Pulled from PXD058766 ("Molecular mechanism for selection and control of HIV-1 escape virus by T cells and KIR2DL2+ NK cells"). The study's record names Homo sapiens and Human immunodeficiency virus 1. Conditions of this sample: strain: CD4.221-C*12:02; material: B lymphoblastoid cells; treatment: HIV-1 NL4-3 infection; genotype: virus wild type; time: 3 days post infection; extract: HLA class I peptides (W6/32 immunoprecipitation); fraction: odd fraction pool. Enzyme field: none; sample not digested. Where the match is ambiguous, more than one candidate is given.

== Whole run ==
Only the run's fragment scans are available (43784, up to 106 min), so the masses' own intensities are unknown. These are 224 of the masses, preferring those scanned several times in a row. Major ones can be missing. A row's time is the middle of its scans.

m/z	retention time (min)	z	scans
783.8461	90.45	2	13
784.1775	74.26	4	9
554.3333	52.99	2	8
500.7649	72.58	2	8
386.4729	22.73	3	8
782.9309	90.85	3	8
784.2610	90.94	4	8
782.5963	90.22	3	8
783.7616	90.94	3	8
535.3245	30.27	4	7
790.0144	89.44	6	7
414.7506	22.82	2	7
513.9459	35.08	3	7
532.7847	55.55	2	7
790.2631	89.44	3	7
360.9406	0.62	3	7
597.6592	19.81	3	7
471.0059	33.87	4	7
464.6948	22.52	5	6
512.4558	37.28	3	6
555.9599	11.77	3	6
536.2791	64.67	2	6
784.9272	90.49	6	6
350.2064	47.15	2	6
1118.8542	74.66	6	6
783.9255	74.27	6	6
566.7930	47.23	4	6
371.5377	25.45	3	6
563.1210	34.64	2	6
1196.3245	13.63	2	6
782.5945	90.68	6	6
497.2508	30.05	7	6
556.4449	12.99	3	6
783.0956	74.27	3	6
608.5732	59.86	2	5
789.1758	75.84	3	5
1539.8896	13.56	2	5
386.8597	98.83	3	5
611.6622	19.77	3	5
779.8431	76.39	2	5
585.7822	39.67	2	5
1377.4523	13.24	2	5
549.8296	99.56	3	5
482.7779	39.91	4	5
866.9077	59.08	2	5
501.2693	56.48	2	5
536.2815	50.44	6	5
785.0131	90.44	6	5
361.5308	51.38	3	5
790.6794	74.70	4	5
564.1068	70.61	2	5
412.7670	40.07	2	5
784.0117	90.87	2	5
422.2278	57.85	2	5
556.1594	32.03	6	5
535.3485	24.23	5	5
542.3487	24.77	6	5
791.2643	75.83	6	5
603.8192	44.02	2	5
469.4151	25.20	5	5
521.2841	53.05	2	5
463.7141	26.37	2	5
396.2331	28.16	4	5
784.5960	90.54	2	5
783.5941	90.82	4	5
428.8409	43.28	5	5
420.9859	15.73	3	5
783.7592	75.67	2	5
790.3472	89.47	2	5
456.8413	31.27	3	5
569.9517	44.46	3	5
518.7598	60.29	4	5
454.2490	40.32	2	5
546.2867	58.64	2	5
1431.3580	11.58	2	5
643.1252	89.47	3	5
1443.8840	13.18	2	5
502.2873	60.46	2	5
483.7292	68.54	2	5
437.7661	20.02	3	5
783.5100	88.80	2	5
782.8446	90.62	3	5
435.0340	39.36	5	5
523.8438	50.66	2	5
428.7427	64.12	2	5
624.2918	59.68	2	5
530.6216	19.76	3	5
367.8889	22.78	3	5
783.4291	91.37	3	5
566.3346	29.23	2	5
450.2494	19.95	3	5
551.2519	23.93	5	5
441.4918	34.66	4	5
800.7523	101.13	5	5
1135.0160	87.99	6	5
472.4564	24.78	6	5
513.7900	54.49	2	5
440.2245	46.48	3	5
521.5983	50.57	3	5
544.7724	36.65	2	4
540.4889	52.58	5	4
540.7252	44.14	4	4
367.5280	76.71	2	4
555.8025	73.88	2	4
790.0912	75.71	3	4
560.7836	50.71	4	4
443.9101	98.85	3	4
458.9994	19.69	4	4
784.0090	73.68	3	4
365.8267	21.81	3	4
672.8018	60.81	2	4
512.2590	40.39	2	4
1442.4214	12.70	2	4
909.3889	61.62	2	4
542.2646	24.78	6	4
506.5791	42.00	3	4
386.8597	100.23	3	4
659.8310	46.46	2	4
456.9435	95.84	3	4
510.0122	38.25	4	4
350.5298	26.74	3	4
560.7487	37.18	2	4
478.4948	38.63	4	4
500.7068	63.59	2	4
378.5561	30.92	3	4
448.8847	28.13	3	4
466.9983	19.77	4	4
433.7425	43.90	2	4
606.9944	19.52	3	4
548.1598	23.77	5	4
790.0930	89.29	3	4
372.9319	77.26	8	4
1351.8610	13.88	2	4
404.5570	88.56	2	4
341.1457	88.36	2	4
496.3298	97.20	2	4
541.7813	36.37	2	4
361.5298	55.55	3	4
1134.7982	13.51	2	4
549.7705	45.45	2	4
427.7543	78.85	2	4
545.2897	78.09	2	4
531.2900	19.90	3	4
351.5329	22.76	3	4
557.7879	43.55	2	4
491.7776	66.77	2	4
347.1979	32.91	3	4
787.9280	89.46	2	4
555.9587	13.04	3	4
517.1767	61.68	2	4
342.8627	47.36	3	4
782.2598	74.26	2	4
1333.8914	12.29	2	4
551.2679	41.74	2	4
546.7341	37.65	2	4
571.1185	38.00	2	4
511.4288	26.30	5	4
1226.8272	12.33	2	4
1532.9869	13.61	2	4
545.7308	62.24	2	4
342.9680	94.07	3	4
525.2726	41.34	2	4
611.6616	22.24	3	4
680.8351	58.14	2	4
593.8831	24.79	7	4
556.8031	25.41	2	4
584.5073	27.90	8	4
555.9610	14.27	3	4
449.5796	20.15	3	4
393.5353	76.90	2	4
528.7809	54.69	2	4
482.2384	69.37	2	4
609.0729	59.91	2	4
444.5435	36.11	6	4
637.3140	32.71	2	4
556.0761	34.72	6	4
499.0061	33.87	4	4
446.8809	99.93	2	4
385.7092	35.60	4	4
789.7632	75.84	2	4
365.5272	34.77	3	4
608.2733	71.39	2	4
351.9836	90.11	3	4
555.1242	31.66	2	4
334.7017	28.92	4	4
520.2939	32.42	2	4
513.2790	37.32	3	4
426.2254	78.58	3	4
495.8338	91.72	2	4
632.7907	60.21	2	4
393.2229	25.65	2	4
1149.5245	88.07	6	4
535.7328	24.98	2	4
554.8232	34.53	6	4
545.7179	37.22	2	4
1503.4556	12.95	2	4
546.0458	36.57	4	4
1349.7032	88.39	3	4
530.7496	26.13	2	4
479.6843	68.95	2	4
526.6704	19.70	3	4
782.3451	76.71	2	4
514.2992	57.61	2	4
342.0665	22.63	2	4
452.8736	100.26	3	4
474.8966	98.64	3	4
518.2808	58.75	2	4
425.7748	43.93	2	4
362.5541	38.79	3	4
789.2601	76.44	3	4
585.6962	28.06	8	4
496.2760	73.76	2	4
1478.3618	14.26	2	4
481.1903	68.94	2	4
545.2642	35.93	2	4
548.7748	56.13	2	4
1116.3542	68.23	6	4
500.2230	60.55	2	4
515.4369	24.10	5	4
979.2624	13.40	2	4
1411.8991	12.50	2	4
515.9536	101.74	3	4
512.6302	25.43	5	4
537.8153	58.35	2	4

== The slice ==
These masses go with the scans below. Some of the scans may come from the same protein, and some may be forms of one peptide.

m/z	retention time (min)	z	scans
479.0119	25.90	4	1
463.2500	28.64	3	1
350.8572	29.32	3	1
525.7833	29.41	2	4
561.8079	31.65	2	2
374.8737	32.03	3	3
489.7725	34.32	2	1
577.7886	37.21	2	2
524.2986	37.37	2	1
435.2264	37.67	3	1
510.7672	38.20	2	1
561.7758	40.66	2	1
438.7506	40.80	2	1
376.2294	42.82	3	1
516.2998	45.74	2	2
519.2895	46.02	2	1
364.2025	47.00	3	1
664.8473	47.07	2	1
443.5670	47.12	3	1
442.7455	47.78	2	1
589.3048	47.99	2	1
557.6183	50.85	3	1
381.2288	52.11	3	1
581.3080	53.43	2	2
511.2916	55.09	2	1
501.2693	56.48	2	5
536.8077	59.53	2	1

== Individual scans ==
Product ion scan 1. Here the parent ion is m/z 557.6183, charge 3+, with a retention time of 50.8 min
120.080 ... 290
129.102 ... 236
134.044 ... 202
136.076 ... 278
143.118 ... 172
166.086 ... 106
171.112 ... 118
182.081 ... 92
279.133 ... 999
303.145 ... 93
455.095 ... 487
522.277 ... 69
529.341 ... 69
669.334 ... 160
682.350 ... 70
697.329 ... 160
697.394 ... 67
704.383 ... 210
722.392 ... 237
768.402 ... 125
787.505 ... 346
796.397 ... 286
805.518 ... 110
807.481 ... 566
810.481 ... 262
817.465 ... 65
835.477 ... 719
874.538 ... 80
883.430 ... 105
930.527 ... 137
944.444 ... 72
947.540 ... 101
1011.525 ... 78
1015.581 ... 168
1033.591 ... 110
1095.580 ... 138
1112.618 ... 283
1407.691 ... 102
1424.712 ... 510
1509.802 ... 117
Call: VDRYYVSKGLENID (90%)
Annotation: 134.044 y(1); 136.076 Y immonium; 669.334 a(5); 697.329 b(5); 768.402 a(6); 796.397 b(6); 883.430 b(7); 1011.525 b(8); 1407.691 b(12)-NH3; 1424.712 b(12)

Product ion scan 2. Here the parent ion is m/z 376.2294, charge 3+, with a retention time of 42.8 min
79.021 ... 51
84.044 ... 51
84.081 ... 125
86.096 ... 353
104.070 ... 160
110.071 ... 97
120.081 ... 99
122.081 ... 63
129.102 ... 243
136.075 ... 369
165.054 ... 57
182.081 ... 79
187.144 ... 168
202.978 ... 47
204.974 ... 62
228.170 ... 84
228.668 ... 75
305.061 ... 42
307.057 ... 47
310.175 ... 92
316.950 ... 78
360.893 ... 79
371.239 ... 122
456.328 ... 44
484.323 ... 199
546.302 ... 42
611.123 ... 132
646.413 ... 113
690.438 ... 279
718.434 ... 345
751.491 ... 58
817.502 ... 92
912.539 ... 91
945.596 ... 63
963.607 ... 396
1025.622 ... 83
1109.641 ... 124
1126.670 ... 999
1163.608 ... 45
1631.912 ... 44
Call: TIRLPHVKY (99%)
Annotation: 84.081 K-NH3 immonium; 86.096 L/I immonium; 110.071 H immonium; 136.075 Y immonium; 182.081 y(1); 187.144 a(2); 310.175 y(2); 371.239 b(3); 456.328 a(4); 484.323 b(4); 546.302 y(4); 690.438 a(6); 718.434 b(6); 817.502 b(7); 912.539 y(7); 945.596 b(8); 1025.622 y(8); 1126.670 p

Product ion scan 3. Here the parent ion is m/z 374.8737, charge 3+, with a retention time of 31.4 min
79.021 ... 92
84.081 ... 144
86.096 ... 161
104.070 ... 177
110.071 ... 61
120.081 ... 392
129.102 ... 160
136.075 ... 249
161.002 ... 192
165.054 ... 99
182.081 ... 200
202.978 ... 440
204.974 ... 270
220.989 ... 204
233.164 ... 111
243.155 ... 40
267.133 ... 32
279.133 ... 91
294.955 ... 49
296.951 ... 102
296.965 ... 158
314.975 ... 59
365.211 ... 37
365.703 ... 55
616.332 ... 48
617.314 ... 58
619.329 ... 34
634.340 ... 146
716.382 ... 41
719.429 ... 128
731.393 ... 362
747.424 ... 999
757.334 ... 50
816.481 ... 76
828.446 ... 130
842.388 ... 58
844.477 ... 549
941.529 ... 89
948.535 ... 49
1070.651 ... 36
Call: KPRHDLPPY (99%)
Annotation: 84.081 K-NH3 immonium; 86.096 L/I immonium; 110.071 H immonium; 136.075 Y immonium; 182.081 y(1); 279.133 y(2); 365.211 b(6)-H2O 2+; 365.703 b(6)-NH3 2+; 616.332 b(5)-H2O; 617.314 b(5)-NH3; 619.329 int PRHDL; 634.340 b(5); 716.382 int PRHDLP; 719.429 a(6); 747.424 b(6); 816.481 a(7); 844.477 b(7); 941.529 b(8)

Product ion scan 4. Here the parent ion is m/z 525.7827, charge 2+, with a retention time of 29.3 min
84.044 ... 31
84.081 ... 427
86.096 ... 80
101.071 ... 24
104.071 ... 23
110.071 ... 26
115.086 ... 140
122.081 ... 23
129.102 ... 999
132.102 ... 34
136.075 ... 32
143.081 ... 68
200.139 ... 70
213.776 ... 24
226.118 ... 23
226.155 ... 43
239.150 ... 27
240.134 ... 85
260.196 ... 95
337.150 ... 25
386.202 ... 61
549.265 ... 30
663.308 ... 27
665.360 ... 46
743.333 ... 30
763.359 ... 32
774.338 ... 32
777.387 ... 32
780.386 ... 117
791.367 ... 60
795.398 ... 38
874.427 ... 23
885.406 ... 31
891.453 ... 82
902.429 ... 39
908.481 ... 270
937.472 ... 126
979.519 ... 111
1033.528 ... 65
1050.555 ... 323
Call: AAKDYNQKL (99%)
Annotation: 84.044 Q-NH3 immonium; 84.081 K-NH3 immonium; 86.096 L/I immonium; 101.071 Q immonium; 115.086 a(2); 132.102 y(1); 136.075 Y immonium; 143.081 b(2); 260.196 y(2); 386.202 b(4); 549.265 b(5); 663.308 b(6); 665.360 y(5); 763.359 y(6)-NH3; 774.338 b(7)-NH3; 780.386 y(6); 791.367 b(7); 891.453 y(7)-NH3; 902.429 b(8)-NH3; 908.481 y(7); 979.519 y(8); 1050.555 p

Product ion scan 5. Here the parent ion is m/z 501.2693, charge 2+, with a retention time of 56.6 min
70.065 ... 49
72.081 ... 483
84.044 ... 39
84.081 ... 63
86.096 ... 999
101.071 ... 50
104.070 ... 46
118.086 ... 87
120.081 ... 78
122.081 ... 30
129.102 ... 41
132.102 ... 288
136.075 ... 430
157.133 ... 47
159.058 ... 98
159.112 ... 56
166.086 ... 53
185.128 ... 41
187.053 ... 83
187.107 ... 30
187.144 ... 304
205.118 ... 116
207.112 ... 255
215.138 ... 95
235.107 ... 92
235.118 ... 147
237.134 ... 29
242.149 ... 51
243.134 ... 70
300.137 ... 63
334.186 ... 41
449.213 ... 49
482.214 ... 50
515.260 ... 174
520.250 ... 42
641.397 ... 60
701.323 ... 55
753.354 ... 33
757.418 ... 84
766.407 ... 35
Call: KAFSYSSVL (60%)
Annotation: 72.081 V immonium; 84.081 K-NH3 immonium; 86.096 L/I immonium; 120.081 F immonium; 132.102 y(1); 136.075 Y immonium; 159.112 int SV-CO; 187.107 int SV; 207.112 int FS-CO; 235.107 int FS; 753.354 b(7)-H2O

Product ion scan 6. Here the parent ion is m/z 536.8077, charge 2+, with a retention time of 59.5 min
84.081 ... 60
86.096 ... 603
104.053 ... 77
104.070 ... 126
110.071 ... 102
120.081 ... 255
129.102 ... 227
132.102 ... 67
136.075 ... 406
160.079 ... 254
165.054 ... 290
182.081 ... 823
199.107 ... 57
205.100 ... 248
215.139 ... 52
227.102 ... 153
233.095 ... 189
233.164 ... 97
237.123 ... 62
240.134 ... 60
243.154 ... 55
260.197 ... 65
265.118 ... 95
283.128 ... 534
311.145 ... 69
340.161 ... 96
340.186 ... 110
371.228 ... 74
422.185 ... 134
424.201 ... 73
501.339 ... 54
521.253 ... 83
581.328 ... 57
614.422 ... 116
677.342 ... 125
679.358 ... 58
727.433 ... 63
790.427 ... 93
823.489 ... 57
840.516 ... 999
Call: MTPEIIQKL (99%)
Annotation: 84.081 K-NH3 immonium; 86.096 L/I immonium; 104.053 M immonium; 132.102 y(1); 205.100 a(2); 233.095 b(2); 260.197 y(2); 340.186 int PEI; 371.228 y(3)-NH3; 501.339 y(4); 581.328 int PEIIQ; 614.422 y(5); 823.489 y(7)-NH3; 840.516 y(7)

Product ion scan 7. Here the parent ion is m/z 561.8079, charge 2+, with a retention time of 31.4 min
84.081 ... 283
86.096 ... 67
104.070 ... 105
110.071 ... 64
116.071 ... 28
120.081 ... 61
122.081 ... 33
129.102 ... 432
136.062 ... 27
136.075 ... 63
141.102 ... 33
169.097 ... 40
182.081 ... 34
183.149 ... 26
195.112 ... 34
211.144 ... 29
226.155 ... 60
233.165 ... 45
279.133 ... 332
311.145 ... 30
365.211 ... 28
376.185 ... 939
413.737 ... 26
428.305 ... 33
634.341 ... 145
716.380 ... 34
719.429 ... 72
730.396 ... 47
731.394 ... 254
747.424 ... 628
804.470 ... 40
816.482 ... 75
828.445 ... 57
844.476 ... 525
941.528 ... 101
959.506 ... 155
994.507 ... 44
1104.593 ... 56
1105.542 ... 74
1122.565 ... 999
The same neutral mass as scan 3, in a different charge state and at about the same time. Recurring here: that scan's b(5), b(6), b(7), b(8), y(1) and y(2).
Call: KPRHDLPPY (99%)
Annotation: 84.081 K-NH3 immonium; 86.096 L/I immonium; 110.071 H immonium; 136.075 Y immonium; 182.081 y(1); 183.149 int LP-CO; 195.112 int PP; 211.144 int LP; 226.155 b(2); 279.133 y(2); 365.211 b(6)-H2O 2+; 376.185 y(3); 413.737 b(7)-H2O 2+; 634.341 b(5); 716.380 int PRHDLP; 719.429 a(6); 730.396 b(6)-NH3; 747.424 b(6); 816.482 a(7); 844.476 b(7); 941.528 b(8); 994.507 y(8)

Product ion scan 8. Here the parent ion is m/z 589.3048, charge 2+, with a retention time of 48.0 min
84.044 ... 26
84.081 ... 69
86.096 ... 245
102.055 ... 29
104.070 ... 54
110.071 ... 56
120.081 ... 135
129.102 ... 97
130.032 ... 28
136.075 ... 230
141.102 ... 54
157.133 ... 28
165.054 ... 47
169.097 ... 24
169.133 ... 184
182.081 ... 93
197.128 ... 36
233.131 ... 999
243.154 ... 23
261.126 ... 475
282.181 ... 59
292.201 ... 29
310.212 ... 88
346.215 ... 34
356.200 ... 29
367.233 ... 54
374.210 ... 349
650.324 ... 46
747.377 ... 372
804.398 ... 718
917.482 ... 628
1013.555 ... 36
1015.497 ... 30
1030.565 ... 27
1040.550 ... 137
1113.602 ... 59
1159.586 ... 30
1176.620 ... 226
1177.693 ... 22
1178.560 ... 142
Call: M[+15.9949]IIGPPRTNY (99%)
Annotation: 86.096 L/I immonium; 136.075 Y immonium; 182.081 y(1); 197.128 b(2)-CH4SO; 233.131 a(2); 261.126 b(2); 310.212 b(3)-CH4SO; 346.215 a(3); 356.200 b(3)-H2O; 367.233 b(4)-CH4SO; 374.210 b(3); 650.324 y(5); 747.377 y(6); 804.398 y(7); 917.482 y(8); 1030.565 y(9)

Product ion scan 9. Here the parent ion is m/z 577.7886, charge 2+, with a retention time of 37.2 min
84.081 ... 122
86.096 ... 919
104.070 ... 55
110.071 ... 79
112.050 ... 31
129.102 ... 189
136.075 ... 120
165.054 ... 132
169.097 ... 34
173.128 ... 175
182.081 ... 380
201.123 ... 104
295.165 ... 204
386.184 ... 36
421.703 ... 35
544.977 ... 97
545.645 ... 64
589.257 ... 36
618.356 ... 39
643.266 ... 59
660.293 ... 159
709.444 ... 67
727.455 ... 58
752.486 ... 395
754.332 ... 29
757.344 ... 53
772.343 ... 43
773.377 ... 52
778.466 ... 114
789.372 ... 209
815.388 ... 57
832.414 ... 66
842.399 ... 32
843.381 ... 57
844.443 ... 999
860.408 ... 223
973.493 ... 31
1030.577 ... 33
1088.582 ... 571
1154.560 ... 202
Call: TVKDSSNGAIY (90%)
Annotation: 84.081 K-NH3 immonium; 86.096 L/I immonium; 136.075 Y immonium; 173.128 a(2); 182.081 y(1); 201.123 b(2); 295.165 y(2); 386.184 b(8)-H2O 2+; 421.703 b(9)-H2O 2+; 772.343 b(8)-NH3; 789.372 b(8); 832.414 a(9); 842.399 b(9)-H2O; 843.381 b(9)-NH3; 860.408 b(9); 973.493 b(10); 1154.560 p

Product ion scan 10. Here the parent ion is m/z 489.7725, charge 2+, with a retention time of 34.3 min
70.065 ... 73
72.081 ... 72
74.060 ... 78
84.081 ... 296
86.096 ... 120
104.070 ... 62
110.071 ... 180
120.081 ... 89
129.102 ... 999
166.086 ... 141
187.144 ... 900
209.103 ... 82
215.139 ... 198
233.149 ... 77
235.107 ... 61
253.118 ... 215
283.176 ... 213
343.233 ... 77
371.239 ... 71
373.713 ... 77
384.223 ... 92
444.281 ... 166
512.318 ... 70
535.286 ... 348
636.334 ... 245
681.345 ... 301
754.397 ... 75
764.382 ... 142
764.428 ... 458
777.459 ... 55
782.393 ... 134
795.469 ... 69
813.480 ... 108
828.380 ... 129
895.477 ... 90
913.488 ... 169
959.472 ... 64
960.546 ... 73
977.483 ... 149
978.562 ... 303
Call: unknown
Some peaks fit a peptide that may have been co-isolated: TLKTPGKSF, charge 2, m/z 489.78; its peaks: 166.086 y(1); 215.139 b(2); 253.118 y(2); 343.233 b(3); 444.281 b(4); 535.286 y(5); 636.334 y(6); 764.428 y(7); 813.480 b(8)

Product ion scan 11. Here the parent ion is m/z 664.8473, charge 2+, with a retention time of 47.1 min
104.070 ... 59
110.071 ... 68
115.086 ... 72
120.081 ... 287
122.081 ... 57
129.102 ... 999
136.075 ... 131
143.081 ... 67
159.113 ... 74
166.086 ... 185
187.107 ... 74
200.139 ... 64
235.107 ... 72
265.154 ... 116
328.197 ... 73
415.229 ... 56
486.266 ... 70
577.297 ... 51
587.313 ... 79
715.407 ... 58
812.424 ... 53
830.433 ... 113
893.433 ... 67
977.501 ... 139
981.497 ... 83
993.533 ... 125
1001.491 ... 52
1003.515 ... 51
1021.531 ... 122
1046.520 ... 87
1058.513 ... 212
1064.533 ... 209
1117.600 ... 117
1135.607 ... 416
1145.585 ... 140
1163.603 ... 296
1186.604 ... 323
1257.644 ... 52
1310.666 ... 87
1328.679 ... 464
Call: AAKGSATKDFSVF (99%)
Annotation: 115.086 a(2); 120.081 F immonium; 143.081 b(2); 159.113 int SV-CO; 166.086 y(1); 187.107 int SV; 200.139 int AK; 235.107 int FS; 265.154 y(2); 328.197 b(4); 415.229 b(5); 486.266 b(6); 587.313 b(7); 715.407 b(8); 812.424 b(9)-H2O; 830.433 b(9); 977.501 b(10); 1001.491 y(9); 1046.520 b(11)-H2O; 1058.513 y(10); 1064.533 b(11); 1135.607 a(12); 1145.585 b(12)-H2O; 1163.603 b(12); 1186.604 y(11); 1257.644 y(12); 1328.679 p

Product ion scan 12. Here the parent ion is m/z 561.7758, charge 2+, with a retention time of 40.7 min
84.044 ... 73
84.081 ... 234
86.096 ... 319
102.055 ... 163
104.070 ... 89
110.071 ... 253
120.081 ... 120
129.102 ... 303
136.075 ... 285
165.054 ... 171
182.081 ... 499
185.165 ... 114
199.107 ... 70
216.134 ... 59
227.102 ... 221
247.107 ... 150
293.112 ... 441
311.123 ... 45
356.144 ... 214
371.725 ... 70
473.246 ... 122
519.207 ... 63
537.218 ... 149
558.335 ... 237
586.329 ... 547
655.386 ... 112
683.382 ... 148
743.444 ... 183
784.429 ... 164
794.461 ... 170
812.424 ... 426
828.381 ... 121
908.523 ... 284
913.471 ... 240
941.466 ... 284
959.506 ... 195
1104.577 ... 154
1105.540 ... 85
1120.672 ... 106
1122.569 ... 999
Call: TTRNLPEEY (99%)
Annotation: 84.044 E-H2O immonium; 86.096 L/I immonium; 102.055 E immonium; 136.075 Y immonium; 182.081 y(1); 293.112 y(2)-H2O; 311.123 y(2); 356.144 int PEE; 473.246 b(4); 519.207 y(4)-H2O; 537.218 y(4); 558.335 a(5); 586.329 b(5); 655.386 a(6); 683.382 b(6); 784.429 a(7); 812.424 b(7); 913.471 a(8); 941.466 b(8)

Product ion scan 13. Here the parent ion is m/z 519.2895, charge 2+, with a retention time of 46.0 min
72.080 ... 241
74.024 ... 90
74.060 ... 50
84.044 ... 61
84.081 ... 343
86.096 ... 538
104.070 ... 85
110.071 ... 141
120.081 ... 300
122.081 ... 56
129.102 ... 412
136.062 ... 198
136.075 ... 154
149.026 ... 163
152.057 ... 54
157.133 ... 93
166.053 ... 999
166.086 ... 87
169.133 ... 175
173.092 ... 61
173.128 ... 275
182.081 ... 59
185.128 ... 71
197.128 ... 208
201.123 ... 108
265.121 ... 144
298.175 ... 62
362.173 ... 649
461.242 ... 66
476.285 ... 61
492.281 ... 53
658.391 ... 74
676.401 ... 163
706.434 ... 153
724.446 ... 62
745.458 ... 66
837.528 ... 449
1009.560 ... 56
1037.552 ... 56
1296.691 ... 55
Call: LAKYTVPVM[+15.9949] (99%)
Annotation: 72.080 V immonium; 74.060 T immonium; 84.081 K-NH3 immonium; 86.096 L/I immonium; 136.075 Y immonium; 157.133 a(2); 166.053 y(1); 169.133 int VP-CO; 185.128 b(2); 197.128 int VP; 201.123 y(2)-CH4SO; 265.121 y(2); 298.175 y(3)-CH4SO; 362.173 y(3); 461.242 y(4); 476.285 b(4); 492.281 int KYTV; 658.391 b(6)-H2O; 676.401 b(6)

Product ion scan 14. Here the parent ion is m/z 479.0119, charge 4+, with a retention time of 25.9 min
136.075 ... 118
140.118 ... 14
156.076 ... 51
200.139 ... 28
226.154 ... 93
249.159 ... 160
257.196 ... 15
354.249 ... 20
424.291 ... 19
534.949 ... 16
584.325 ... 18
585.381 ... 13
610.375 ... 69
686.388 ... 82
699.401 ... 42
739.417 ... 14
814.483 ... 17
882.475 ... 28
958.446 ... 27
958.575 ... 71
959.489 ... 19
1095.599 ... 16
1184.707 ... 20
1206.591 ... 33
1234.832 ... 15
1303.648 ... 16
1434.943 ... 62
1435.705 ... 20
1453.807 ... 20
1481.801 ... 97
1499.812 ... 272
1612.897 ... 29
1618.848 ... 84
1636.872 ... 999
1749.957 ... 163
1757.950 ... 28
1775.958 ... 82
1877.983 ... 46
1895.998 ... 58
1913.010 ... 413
Call: YIHRFTNGGKEKRVAH (90%)
Annotation: 136.075 Y immonium; 156.076 y(1); 249.159 a(2); 610.375 y(5); 739.417 y(6); 1095.599 y(10); 1303.648 b(11); 1481.801 y(13)-H2O; 1499.812 y(13); 1618.848 y(14)-H2O; 1636.872 y(14); 1749.957 y(15); 1757.950 b(15); 1913.010 p

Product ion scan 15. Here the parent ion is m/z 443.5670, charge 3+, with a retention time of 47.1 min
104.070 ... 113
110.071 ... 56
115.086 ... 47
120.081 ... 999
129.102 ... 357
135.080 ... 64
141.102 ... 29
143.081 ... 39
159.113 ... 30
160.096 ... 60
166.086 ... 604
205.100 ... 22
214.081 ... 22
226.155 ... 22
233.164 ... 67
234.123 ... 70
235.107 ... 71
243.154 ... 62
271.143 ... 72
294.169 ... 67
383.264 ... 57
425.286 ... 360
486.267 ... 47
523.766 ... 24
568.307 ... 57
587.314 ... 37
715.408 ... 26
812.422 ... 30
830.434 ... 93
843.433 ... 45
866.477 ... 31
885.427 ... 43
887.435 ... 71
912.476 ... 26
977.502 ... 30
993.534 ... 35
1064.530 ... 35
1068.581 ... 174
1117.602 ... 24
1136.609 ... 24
The same neutral mass as scan 11, in a different charge state and at about the same time. The peaks in common include that scan's b(2), b(6), b(7), b(8), b(9), b(10), b(11) and y(1).
Call: AAKGSATKDFSVF (99%)
Annotation: 115.086 a(2); 120.081 F immonium; 143.081 b(2); 166.086 y(1); 235.107 int FS; 486.267 b(6); 523.766 b(11)-H2O 2+; 587.314 b(7); 715.408 b(8); 812.422 b(9)-H2O; 830.434 b(9); 977.502 b(10); 1064.530 b(11)

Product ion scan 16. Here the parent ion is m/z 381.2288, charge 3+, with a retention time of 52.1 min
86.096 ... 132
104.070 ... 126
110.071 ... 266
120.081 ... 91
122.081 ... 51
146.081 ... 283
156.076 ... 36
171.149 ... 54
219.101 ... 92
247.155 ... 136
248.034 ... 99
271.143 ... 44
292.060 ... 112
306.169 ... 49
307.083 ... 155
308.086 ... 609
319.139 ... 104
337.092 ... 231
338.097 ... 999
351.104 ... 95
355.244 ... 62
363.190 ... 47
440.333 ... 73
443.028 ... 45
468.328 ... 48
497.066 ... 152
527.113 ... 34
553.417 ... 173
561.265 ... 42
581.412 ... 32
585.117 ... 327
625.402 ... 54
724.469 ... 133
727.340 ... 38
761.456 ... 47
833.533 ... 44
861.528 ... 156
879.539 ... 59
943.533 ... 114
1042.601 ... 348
Call: VVRLLLEHY (75%); else VVRILLEHY (20%)
Annotation under the best match: 86.096 L/I immonium; 110.071 H immonium; 171.149 a(2); 319.139 y(2); 355.244 b(3); 440.333 a(4); 468.328 b(4); 553.417 a(5); 561.265 y(4); 581.412 b(5); 943.533 y(7); 1042.601 y(8)

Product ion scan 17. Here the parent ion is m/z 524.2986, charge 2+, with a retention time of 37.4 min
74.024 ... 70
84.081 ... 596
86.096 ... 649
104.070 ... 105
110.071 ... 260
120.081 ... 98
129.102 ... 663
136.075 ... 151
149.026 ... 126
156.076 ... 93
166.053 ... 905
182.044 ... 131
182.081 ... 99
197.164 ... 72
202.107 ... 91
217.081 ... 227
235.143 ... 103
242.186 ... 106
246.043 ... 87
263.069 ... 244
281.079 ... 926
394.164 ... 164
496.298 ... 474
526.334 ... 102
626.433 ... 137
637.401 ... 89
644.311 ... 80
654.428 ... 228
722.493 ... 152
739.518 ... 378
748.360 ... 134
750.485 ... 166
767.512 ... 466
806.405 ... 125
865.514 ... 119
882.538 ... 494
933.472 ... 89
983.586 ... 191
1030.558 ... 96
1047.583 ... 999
Call: KIKGNILDM[+15.9949] (99%)
Annotation: 84.081 K-NH3 immonium; 86.096 L/I immonium; 166.053 y(1); 217.081 y(2)-CH4SO; 242.186 b(2); 263.069 y(2)-H2O; 281.079 y(2); 394.164 y(3); 626.433 a(6); 637.401 b(6)-NH3; 654.428 b(6); 739.518 a(7); 750.485 b(7)-NH3; 767.512 b(7); 806.405 y(7); 865.514 b(8)-NH3; 882.538 b(8); 1047.583 p

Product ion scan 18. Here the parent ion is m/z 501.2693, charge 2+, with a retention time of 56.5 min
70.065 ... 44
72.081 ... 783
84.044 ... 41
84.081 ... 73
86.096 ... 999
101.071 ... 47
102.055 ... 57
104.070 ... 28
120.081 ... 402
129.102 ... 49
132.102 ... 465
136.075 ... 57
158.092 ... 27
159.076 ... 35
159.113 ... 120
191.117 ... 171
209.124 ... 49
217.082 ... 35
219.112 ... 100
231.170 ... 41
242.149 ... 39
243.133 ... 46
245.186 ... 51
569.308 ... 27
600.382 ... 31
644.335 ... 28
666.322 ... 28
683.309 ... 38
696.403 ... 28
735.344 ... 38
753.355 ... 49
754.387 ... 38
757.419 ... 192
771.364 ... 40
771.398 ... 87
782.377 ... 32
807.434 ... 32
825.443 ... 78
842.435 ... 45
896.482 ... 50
Call: KAFSYSSVL (90%)
Annotation: 72.081 V immonium; 84.081 K-NH3 immonium; 86.096 L/I immonium; 120.081 F immonium; 132.102 y(1); 136.075 Y immonium; 191.117 int AF-CO; 219.112 int AF; 231.170 y(2); 666.322 b(6)-H2O; 753.355 b(7)-H2O; 771.364 b(7)

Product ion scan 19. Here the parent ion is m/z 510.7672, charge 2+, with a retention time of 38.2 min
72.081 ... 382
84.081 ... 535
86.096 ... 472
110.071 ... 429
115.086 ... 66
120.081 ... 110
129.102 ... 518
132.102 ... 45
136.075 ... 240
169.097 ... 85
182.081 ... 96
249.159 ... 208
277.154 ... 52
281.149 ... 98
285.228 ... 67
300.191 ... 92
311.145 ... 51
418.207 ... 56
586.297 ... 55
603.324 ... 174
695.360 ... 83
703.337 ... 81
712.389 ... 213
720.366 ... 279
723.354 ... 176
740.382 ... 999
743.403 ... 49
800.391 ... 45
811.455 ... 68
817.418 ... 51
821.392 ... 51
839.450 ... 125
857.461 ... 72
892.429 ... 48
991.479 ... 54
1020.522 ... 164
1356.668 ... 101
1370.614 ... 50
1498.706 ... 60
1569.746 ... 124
Call: KAANAFHVY (99%)
Annotation: 72.081 V immonium; 84.081 K-NH3 immonium; 110.071 H immonium; 120.081 F immonium; 136.075 Y immonium; 182.081 y(1); 281.149 y(2); 418.207 y(3); 586.297 b(6)-NH3; 603.324 b(6); 712.389 a(7); 723.354 b(7)-NH3; 740.382 b(7); 811.455 a(8); 821.392 y(7); 839.450 b(8); 892.429 y(8); 1020.522 p

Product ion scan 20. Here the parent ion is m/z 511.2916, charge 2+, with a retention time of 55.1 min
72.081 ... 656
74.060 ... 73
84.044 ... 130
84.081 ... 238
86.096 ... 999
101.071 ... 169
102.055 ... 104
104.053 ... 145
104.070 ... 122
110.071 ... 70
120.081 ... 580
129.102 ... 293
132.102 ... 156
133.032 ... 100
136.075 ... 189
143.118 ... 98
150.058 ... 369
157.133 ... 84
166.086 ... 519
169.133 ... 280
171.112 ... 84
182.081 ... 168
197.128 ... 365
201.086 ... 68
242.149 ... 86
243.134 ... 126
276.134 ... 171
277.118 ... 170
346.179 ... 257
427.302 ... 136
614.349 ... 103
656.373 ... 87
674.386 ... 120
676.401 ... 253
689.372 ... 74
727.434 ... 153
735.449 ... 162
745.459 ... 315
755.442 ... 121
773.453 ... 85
Relative to scan 13, this peptide measures about 16.00 Da lighter. Recurring here: that scan's b(6). Moved by the same mass: scan 13's y(1) to 150.058, y(3) to 346.179.
Call: LAKYTVPVM (90%)
Annotation: 72.081 V immonium; 74.060 T immonium; 84.081 K-NH3 immonium; 86.096 L/I immonium; 104.053 M immonium; 136.075 Y immonium; 150.058 y(1); 157.133 a(2); 346.179 y(3); 676.401 b(6); 745.459 a(7); 755.442 b(7)-H2O; 773.453 b(7)

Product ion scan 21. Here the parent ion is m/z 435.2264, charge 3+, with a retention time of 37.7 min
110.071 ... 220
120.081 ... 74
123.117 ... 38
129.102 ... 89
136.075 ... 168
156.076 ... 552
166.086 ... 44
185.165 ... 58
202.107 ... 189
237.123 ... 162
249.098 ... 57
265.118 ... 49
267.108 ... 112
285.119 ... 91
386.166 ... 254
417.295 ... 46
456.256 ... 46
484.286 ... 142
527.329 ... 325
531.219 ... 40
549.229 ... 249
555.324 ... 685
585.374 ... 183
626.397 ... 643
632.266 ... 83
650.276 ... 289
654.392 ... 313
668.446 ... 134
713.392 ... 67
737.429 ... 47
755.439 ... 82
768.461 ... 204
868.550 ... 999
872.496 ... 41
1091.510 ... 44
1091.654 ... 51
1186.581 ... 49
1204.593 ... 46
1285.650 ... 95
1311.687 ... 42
Call: VIRDAVTYTEH (99%)
Annotation: 110.071 H immonium; 136.075 Y immonium; 156.076 y(1); 185.165 a(2); 237.123 int TY-CO; 265.118 int TY; 267.108 y(2)-H2O; 285.119 y(2); 386.166 y(3); 456.256 int IRDA; 484.286 b(4); 527.329 a(5); 531.219 y(4)-H2O; 549.229 y(4); 555.324 b(5); 626.397 a(6); 632.266 y(5)-H2O; 650.276 y(5); 654.392 b(6); 737.429 b(7)-H2O; 755.439 b(7); 1091.510 y(9); 1186.581 y(10)-H2O; 1204.593 y(10)

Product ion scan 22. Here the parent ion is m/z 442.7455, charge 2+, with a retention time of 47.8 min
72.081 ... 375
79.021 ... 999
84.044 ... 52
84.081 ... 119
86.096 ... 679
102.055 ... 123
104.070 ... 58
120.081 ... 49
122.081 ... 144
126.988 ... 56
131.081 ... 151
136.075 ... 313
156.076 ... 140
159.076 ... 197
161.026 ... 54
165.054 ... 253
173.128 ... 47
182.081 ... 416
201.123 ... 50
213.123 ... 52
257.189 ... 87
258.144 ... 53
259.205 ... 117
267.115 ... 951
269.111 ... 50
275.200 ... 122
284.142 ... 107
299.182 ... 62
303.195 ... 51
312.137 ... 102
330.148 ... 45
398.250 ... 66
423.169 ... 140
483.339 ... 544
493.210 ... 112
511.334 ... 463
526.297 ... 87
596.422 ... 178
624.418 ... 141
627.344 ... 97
Call: SAVTGLSLH (95%)
Annotation: 72.081 V immonium; 86.096 L/I immonium; 131.081 a(2); 156.076 y(1); 159.076 b(2); 258.144 b(3); 526.297 y(5); 627.344 y(6)

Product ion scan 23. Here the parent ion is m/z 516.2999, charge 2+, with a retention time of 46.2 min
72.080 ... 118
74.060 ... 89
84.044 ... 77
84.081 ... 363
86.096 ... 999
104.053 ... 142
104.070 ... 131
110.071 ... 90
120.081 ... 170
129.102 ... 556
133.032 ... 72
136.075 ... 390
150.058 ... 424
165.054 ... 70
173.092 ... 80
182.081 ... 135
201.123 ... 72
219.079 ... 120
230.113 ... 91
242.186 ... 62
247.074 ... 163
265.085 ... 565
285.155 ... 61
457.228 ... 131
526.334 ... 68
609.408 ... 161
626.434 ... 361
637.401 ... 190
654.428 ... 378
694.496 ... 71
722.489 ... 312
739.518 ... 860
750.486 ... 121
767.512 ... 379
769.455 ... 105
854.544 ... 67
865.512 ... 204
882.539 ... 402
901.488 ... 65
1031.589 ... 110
Against scan 17, this peptide measures about 16.00 Da lighter. The peaks in common include that scan's b(2), b(6), b(7) and b(8). Moved by the same mass: scan 17's y(1) to 150.058, y(2) to 265.085.
Call: KIKGNILDM (95%); else TAVRIILDM (5%)
Annotation under the best match: 84.081 K-NH3 immonium; 86.096 L/I immonium; 104.053 M immonium; 150.058 y(1); 242.186 b(2); 247.074 y(2)-H2O; 265.085 y(2); 285.155 int GNI; 626.434 a(6); 637.401 b(6)-NH3; 654.428 b(6); 739.518 a(7); 750.486 b(7)-NH3; 767.512 b(7); 854.544 a(8); 865.512 b(8)-NH3; 882.539 b(8); 1031.589 p

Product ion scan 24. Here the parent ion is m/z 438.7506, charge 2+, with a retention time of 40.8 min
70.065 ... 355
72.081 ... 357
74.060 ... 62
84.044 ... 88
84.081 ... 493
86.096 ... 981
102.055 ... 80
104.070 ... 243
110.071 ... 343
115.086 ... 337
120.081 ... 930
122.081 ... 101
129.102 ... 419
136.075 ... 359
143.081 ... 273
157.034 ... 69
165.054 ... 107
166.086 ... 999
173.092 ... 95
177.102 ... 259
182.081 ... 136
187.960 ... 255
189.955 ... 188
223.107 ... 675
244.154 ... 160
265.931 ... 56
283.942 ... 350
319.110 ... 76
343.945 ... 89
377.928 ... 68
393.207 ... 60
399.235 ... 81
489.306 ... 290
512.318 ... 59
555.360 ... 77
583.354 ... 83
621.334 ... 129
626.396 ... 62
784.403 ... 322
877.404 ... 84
Call: AAIKQAAGF (99%)
Annotation: 84.044 Q-NH3 immonium; 84.081 K-NH3 immonium; 86.096 L/I immonium; 115.086 a(2); 120.081 F immonium; 143.081 b(2); 166.086 y(1); 223.107 y(2); 399.235 int KQAA; 512.318 b(5); 555.360 a(6); 583.354 b(6); 621.334 y(6)

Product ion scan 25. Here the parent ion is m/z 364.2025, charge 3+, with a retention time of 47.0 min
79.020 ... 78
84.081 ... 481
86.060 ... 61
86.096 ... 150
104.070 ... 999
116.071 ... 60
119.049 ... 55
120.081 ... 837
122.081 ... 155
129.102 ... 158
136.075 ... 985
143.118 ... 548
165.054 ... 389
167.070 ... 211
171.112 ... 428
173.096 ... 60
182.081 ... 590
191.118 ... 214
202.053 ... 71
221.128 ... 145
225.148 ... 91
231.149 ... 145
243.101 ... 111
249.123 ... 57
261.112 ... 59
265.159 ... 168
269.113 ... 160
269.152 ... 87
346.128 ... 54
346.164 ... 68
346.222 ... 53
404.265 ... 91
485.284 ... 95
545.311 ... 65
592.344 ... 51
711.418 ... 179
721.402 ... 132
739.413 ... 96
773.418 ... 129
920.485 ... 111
Call: VAFKKTFSY (99%)
Annotation: 84.081 K-NH3 immonium; 120.081 F immonium; 136.075 Y immonium; 143.118 a(2); 171.112 b(2); 182.081 y(1); 221.128 int TF-CO; 249.123 int TF; 269.113 y(2); 404.265 int FKK; 773.418 y(6); 920.485 y(7)

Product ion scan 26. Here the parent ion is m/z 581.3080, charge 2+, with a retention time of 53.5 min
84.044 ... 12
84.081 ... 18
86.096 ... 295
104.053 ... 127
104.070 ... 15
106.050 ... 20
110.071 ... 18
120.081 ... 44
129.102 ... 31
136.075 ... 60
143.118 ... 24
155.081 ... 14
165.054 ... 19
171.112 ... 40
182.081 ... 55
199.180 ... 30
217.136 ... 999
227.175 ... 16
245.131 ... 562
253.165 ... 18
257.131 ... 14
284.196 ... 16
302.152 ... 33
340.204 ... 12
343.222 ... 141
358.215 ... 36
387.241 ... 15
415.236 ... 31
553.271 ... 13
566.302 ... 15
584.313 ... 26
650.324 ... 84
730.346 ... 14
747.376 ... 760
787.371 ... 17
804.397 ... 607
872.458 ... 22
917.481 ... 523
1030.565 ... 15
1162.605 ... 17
Relative to scan 8, the neutral mass is about 15.99 Da lighter. Recurring here: that scan's y(1), y(5), y(6), y(7), y(8) and y(9). Shifted by that mass: scan 8's b(2) to 245.131, b(3) to 358.215.
Call: MIIGPPRTNY (99%)
Annotation: 86.096 L/I immonium; 104.053 M immonium; 136.075 Y immonium; 143.118 int IG-CO; 155.081 int GP; 171.112 int IG; 182.081 y(1); 199.180 int II-CO; 217.136 a(2); 227.175 int II; 245.131 b(2); 284.196 int IIG; 340.204 b(3)-H2O; 358.215 b(3); 387.241 a(4); 415.236 b(4); 553.271 y(4); 566.302 int PPRTN; 650.324 y(5); 730.346 y(6)-NH3; 747.376 y(6); 787.371 y(7)-NH3; 804.397 y(7); 917.481 y(8); 1030.565 y(9)

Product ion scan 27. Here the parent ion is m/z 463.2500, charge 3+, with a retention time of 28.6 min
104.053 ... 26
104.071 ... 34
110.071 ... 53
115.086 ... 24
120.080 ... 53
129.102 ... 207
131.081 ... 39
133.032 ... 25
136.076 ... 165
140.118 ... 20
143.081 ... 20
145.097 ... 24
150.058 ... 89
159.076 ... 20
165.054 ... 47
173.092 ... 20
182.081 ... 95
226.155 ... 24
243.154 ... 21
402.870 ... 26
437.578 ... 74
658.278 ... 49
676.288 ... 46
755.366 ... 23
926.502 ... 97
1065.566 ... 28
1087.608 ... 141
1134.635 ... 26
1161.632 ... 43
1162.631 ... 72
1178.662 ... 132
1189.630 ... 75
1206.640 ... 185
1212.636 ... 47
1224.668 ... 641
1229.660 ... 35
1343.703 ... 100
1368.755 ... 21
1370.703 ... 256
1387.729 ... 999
Call: SAFPRRRPTHY (55%)
Annotation: 110.071 H immonium; 120.080 F immonium; 131.081 a(2); 136.076 Y immonium; 159.076 b(2); 182.081 y(1); 1065.566 y(8)-NH3; 1178.662 a(10); 1189.630 b(10)-NH3; 1206.640 b(10); 1212.636 y(9)-NH3; 1229.660 y(9); 1387.729 p

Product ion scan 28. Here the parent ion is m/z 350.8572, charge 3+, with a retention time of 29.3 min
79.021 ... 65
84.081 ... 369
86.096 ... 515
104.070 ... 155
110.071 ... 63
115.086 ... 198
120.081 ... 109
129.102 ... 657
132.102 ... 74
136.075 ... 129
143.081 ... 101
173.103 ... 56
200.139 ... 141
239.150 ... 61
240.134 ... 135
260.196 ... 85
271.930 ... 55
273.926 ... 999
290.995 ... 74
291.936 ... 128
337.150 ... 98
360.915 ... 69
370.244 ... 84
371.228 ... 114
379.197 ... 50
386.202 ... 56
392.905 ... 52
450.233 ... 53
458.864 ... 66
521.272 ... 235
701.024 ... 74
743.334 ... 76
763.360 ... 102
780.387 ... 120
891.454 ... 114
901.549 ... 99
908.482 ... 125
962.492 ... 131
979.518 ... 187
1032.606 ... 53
The same neutral mass as scan 4, at another charge and at about the same time. The peaks in common include that scan's b(2), b(4), y(1), y(2), y(6), y(7) and y(8).
Call: AAKDYNQKL (99%)
Annotation: 84.081 K-NH3 immonium; 86.096 L/I immonium; 115.086 a(2); 132.102 y(1); 136.075 Y immonium; 143.081 b(2); 260.196 y(2); 370.244 y(3)-H2O; 371.228 y(3)-NH3; 386.202 b(4); 763.360 y(6)-NH3; 780.387 y(6); 891.454 y(7)-NH3; 908.482 y(7); 962.492 y(8)-NH3; 979.518 y(8)

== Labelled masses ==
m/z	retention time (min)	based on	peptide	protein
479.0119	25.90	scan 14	YIHRFTNGGKEKRVAH	NDUFA1
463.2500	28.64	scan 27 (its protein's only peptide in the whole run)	SAFPRRRPTHY (uncertain)	INAVA, if the peptide is right (rests on one peptide)
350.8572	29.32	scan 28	AAKDYNQKL	DCAF13
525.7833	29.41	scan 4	AAKDYNQKL	DCAF13
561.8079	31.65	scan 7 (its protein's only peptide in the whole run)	KPRHDLPPY	CCAR2 (rests on one peptide)
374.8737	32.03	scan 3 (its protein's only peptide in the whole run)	KPRHDLPPY	CCAR2 (rests on one peptide)
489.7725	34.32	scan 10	unknown	-
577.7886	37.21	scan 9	TVKDSSNGAIY	ATM
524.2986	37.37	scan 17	KIKGNILDM[+15.9949]	FANCI
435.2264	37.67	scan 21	VIRDAVTYTEH	H4C1
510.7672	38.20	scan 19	KAANAFHVY	SNX29
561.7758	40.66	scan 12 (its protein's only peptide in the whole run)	TTRNLPEEY	MSH6 (rests on one peptide)
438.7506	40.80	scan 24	AAIKQAAGF	SNX29
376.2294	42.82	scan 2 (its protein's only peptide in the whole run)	TIRLPHVKY	LYPLA2 (rests on one peptide)
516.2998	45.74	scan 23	KIKGNILDM	FANCI
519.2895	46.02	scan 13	LAKYTVPVM[+15.9949]	MED12
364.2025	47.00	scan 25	VAFKKTFSY	CCT7
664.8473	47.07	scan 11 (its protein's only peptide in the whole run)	AAKGSATKDFSVF	LETM1 (rests on one peptide)
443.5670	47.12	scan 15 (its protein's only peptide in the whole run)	AAKGSATKDFSVF	LETM1 (rests on one peptide)
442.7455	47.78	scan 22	SAVTGLSLH	PRPF19
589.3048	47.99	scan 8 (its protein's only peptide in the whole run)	M[+15.9949]IIGPPRTNY	UBE2V2 (rests on one peptide)
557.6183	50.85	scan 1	VDRYYVSKGLENID	NDUFA1
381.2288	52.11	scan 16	VVRLLLEHY (I or L uncertain)	FEM1B (or a close relative)
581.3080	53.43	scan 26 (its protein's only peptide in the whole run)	MIIGPPRTNY	UBE2V2 (rests on one peptide)
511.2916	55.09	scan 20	LAKYTVPVM	MED12
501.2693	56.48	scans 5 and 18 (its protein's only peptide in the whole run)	KAFSYSSVL	ZNF16 (rests on one peptide)
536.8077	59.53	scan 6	MTPEIIQKL	PRPF19

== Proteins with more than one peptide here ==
- Scans 1 and 14: 2 peptides of NADH dehydrogenase [ubiquinone] 1 alpha subcomplex subunit 1 (NDUFA1, O15239). These scans cover residues 25-40 and 57-70 of its 70 residues.
- Scans 6 and 22: 2 peptides of Pre-mRNA-processing factor 19 (PRPF19, Q9UMS4). These scans cover residues 168-176 and 307-315 of its 504 residues.
- Scans 19 and 24: 2 peptides of Sorting nexin-29 (SNX29, Q8TEQ0). These scans cover residues 68-76 and 670-678 of its 813 residues.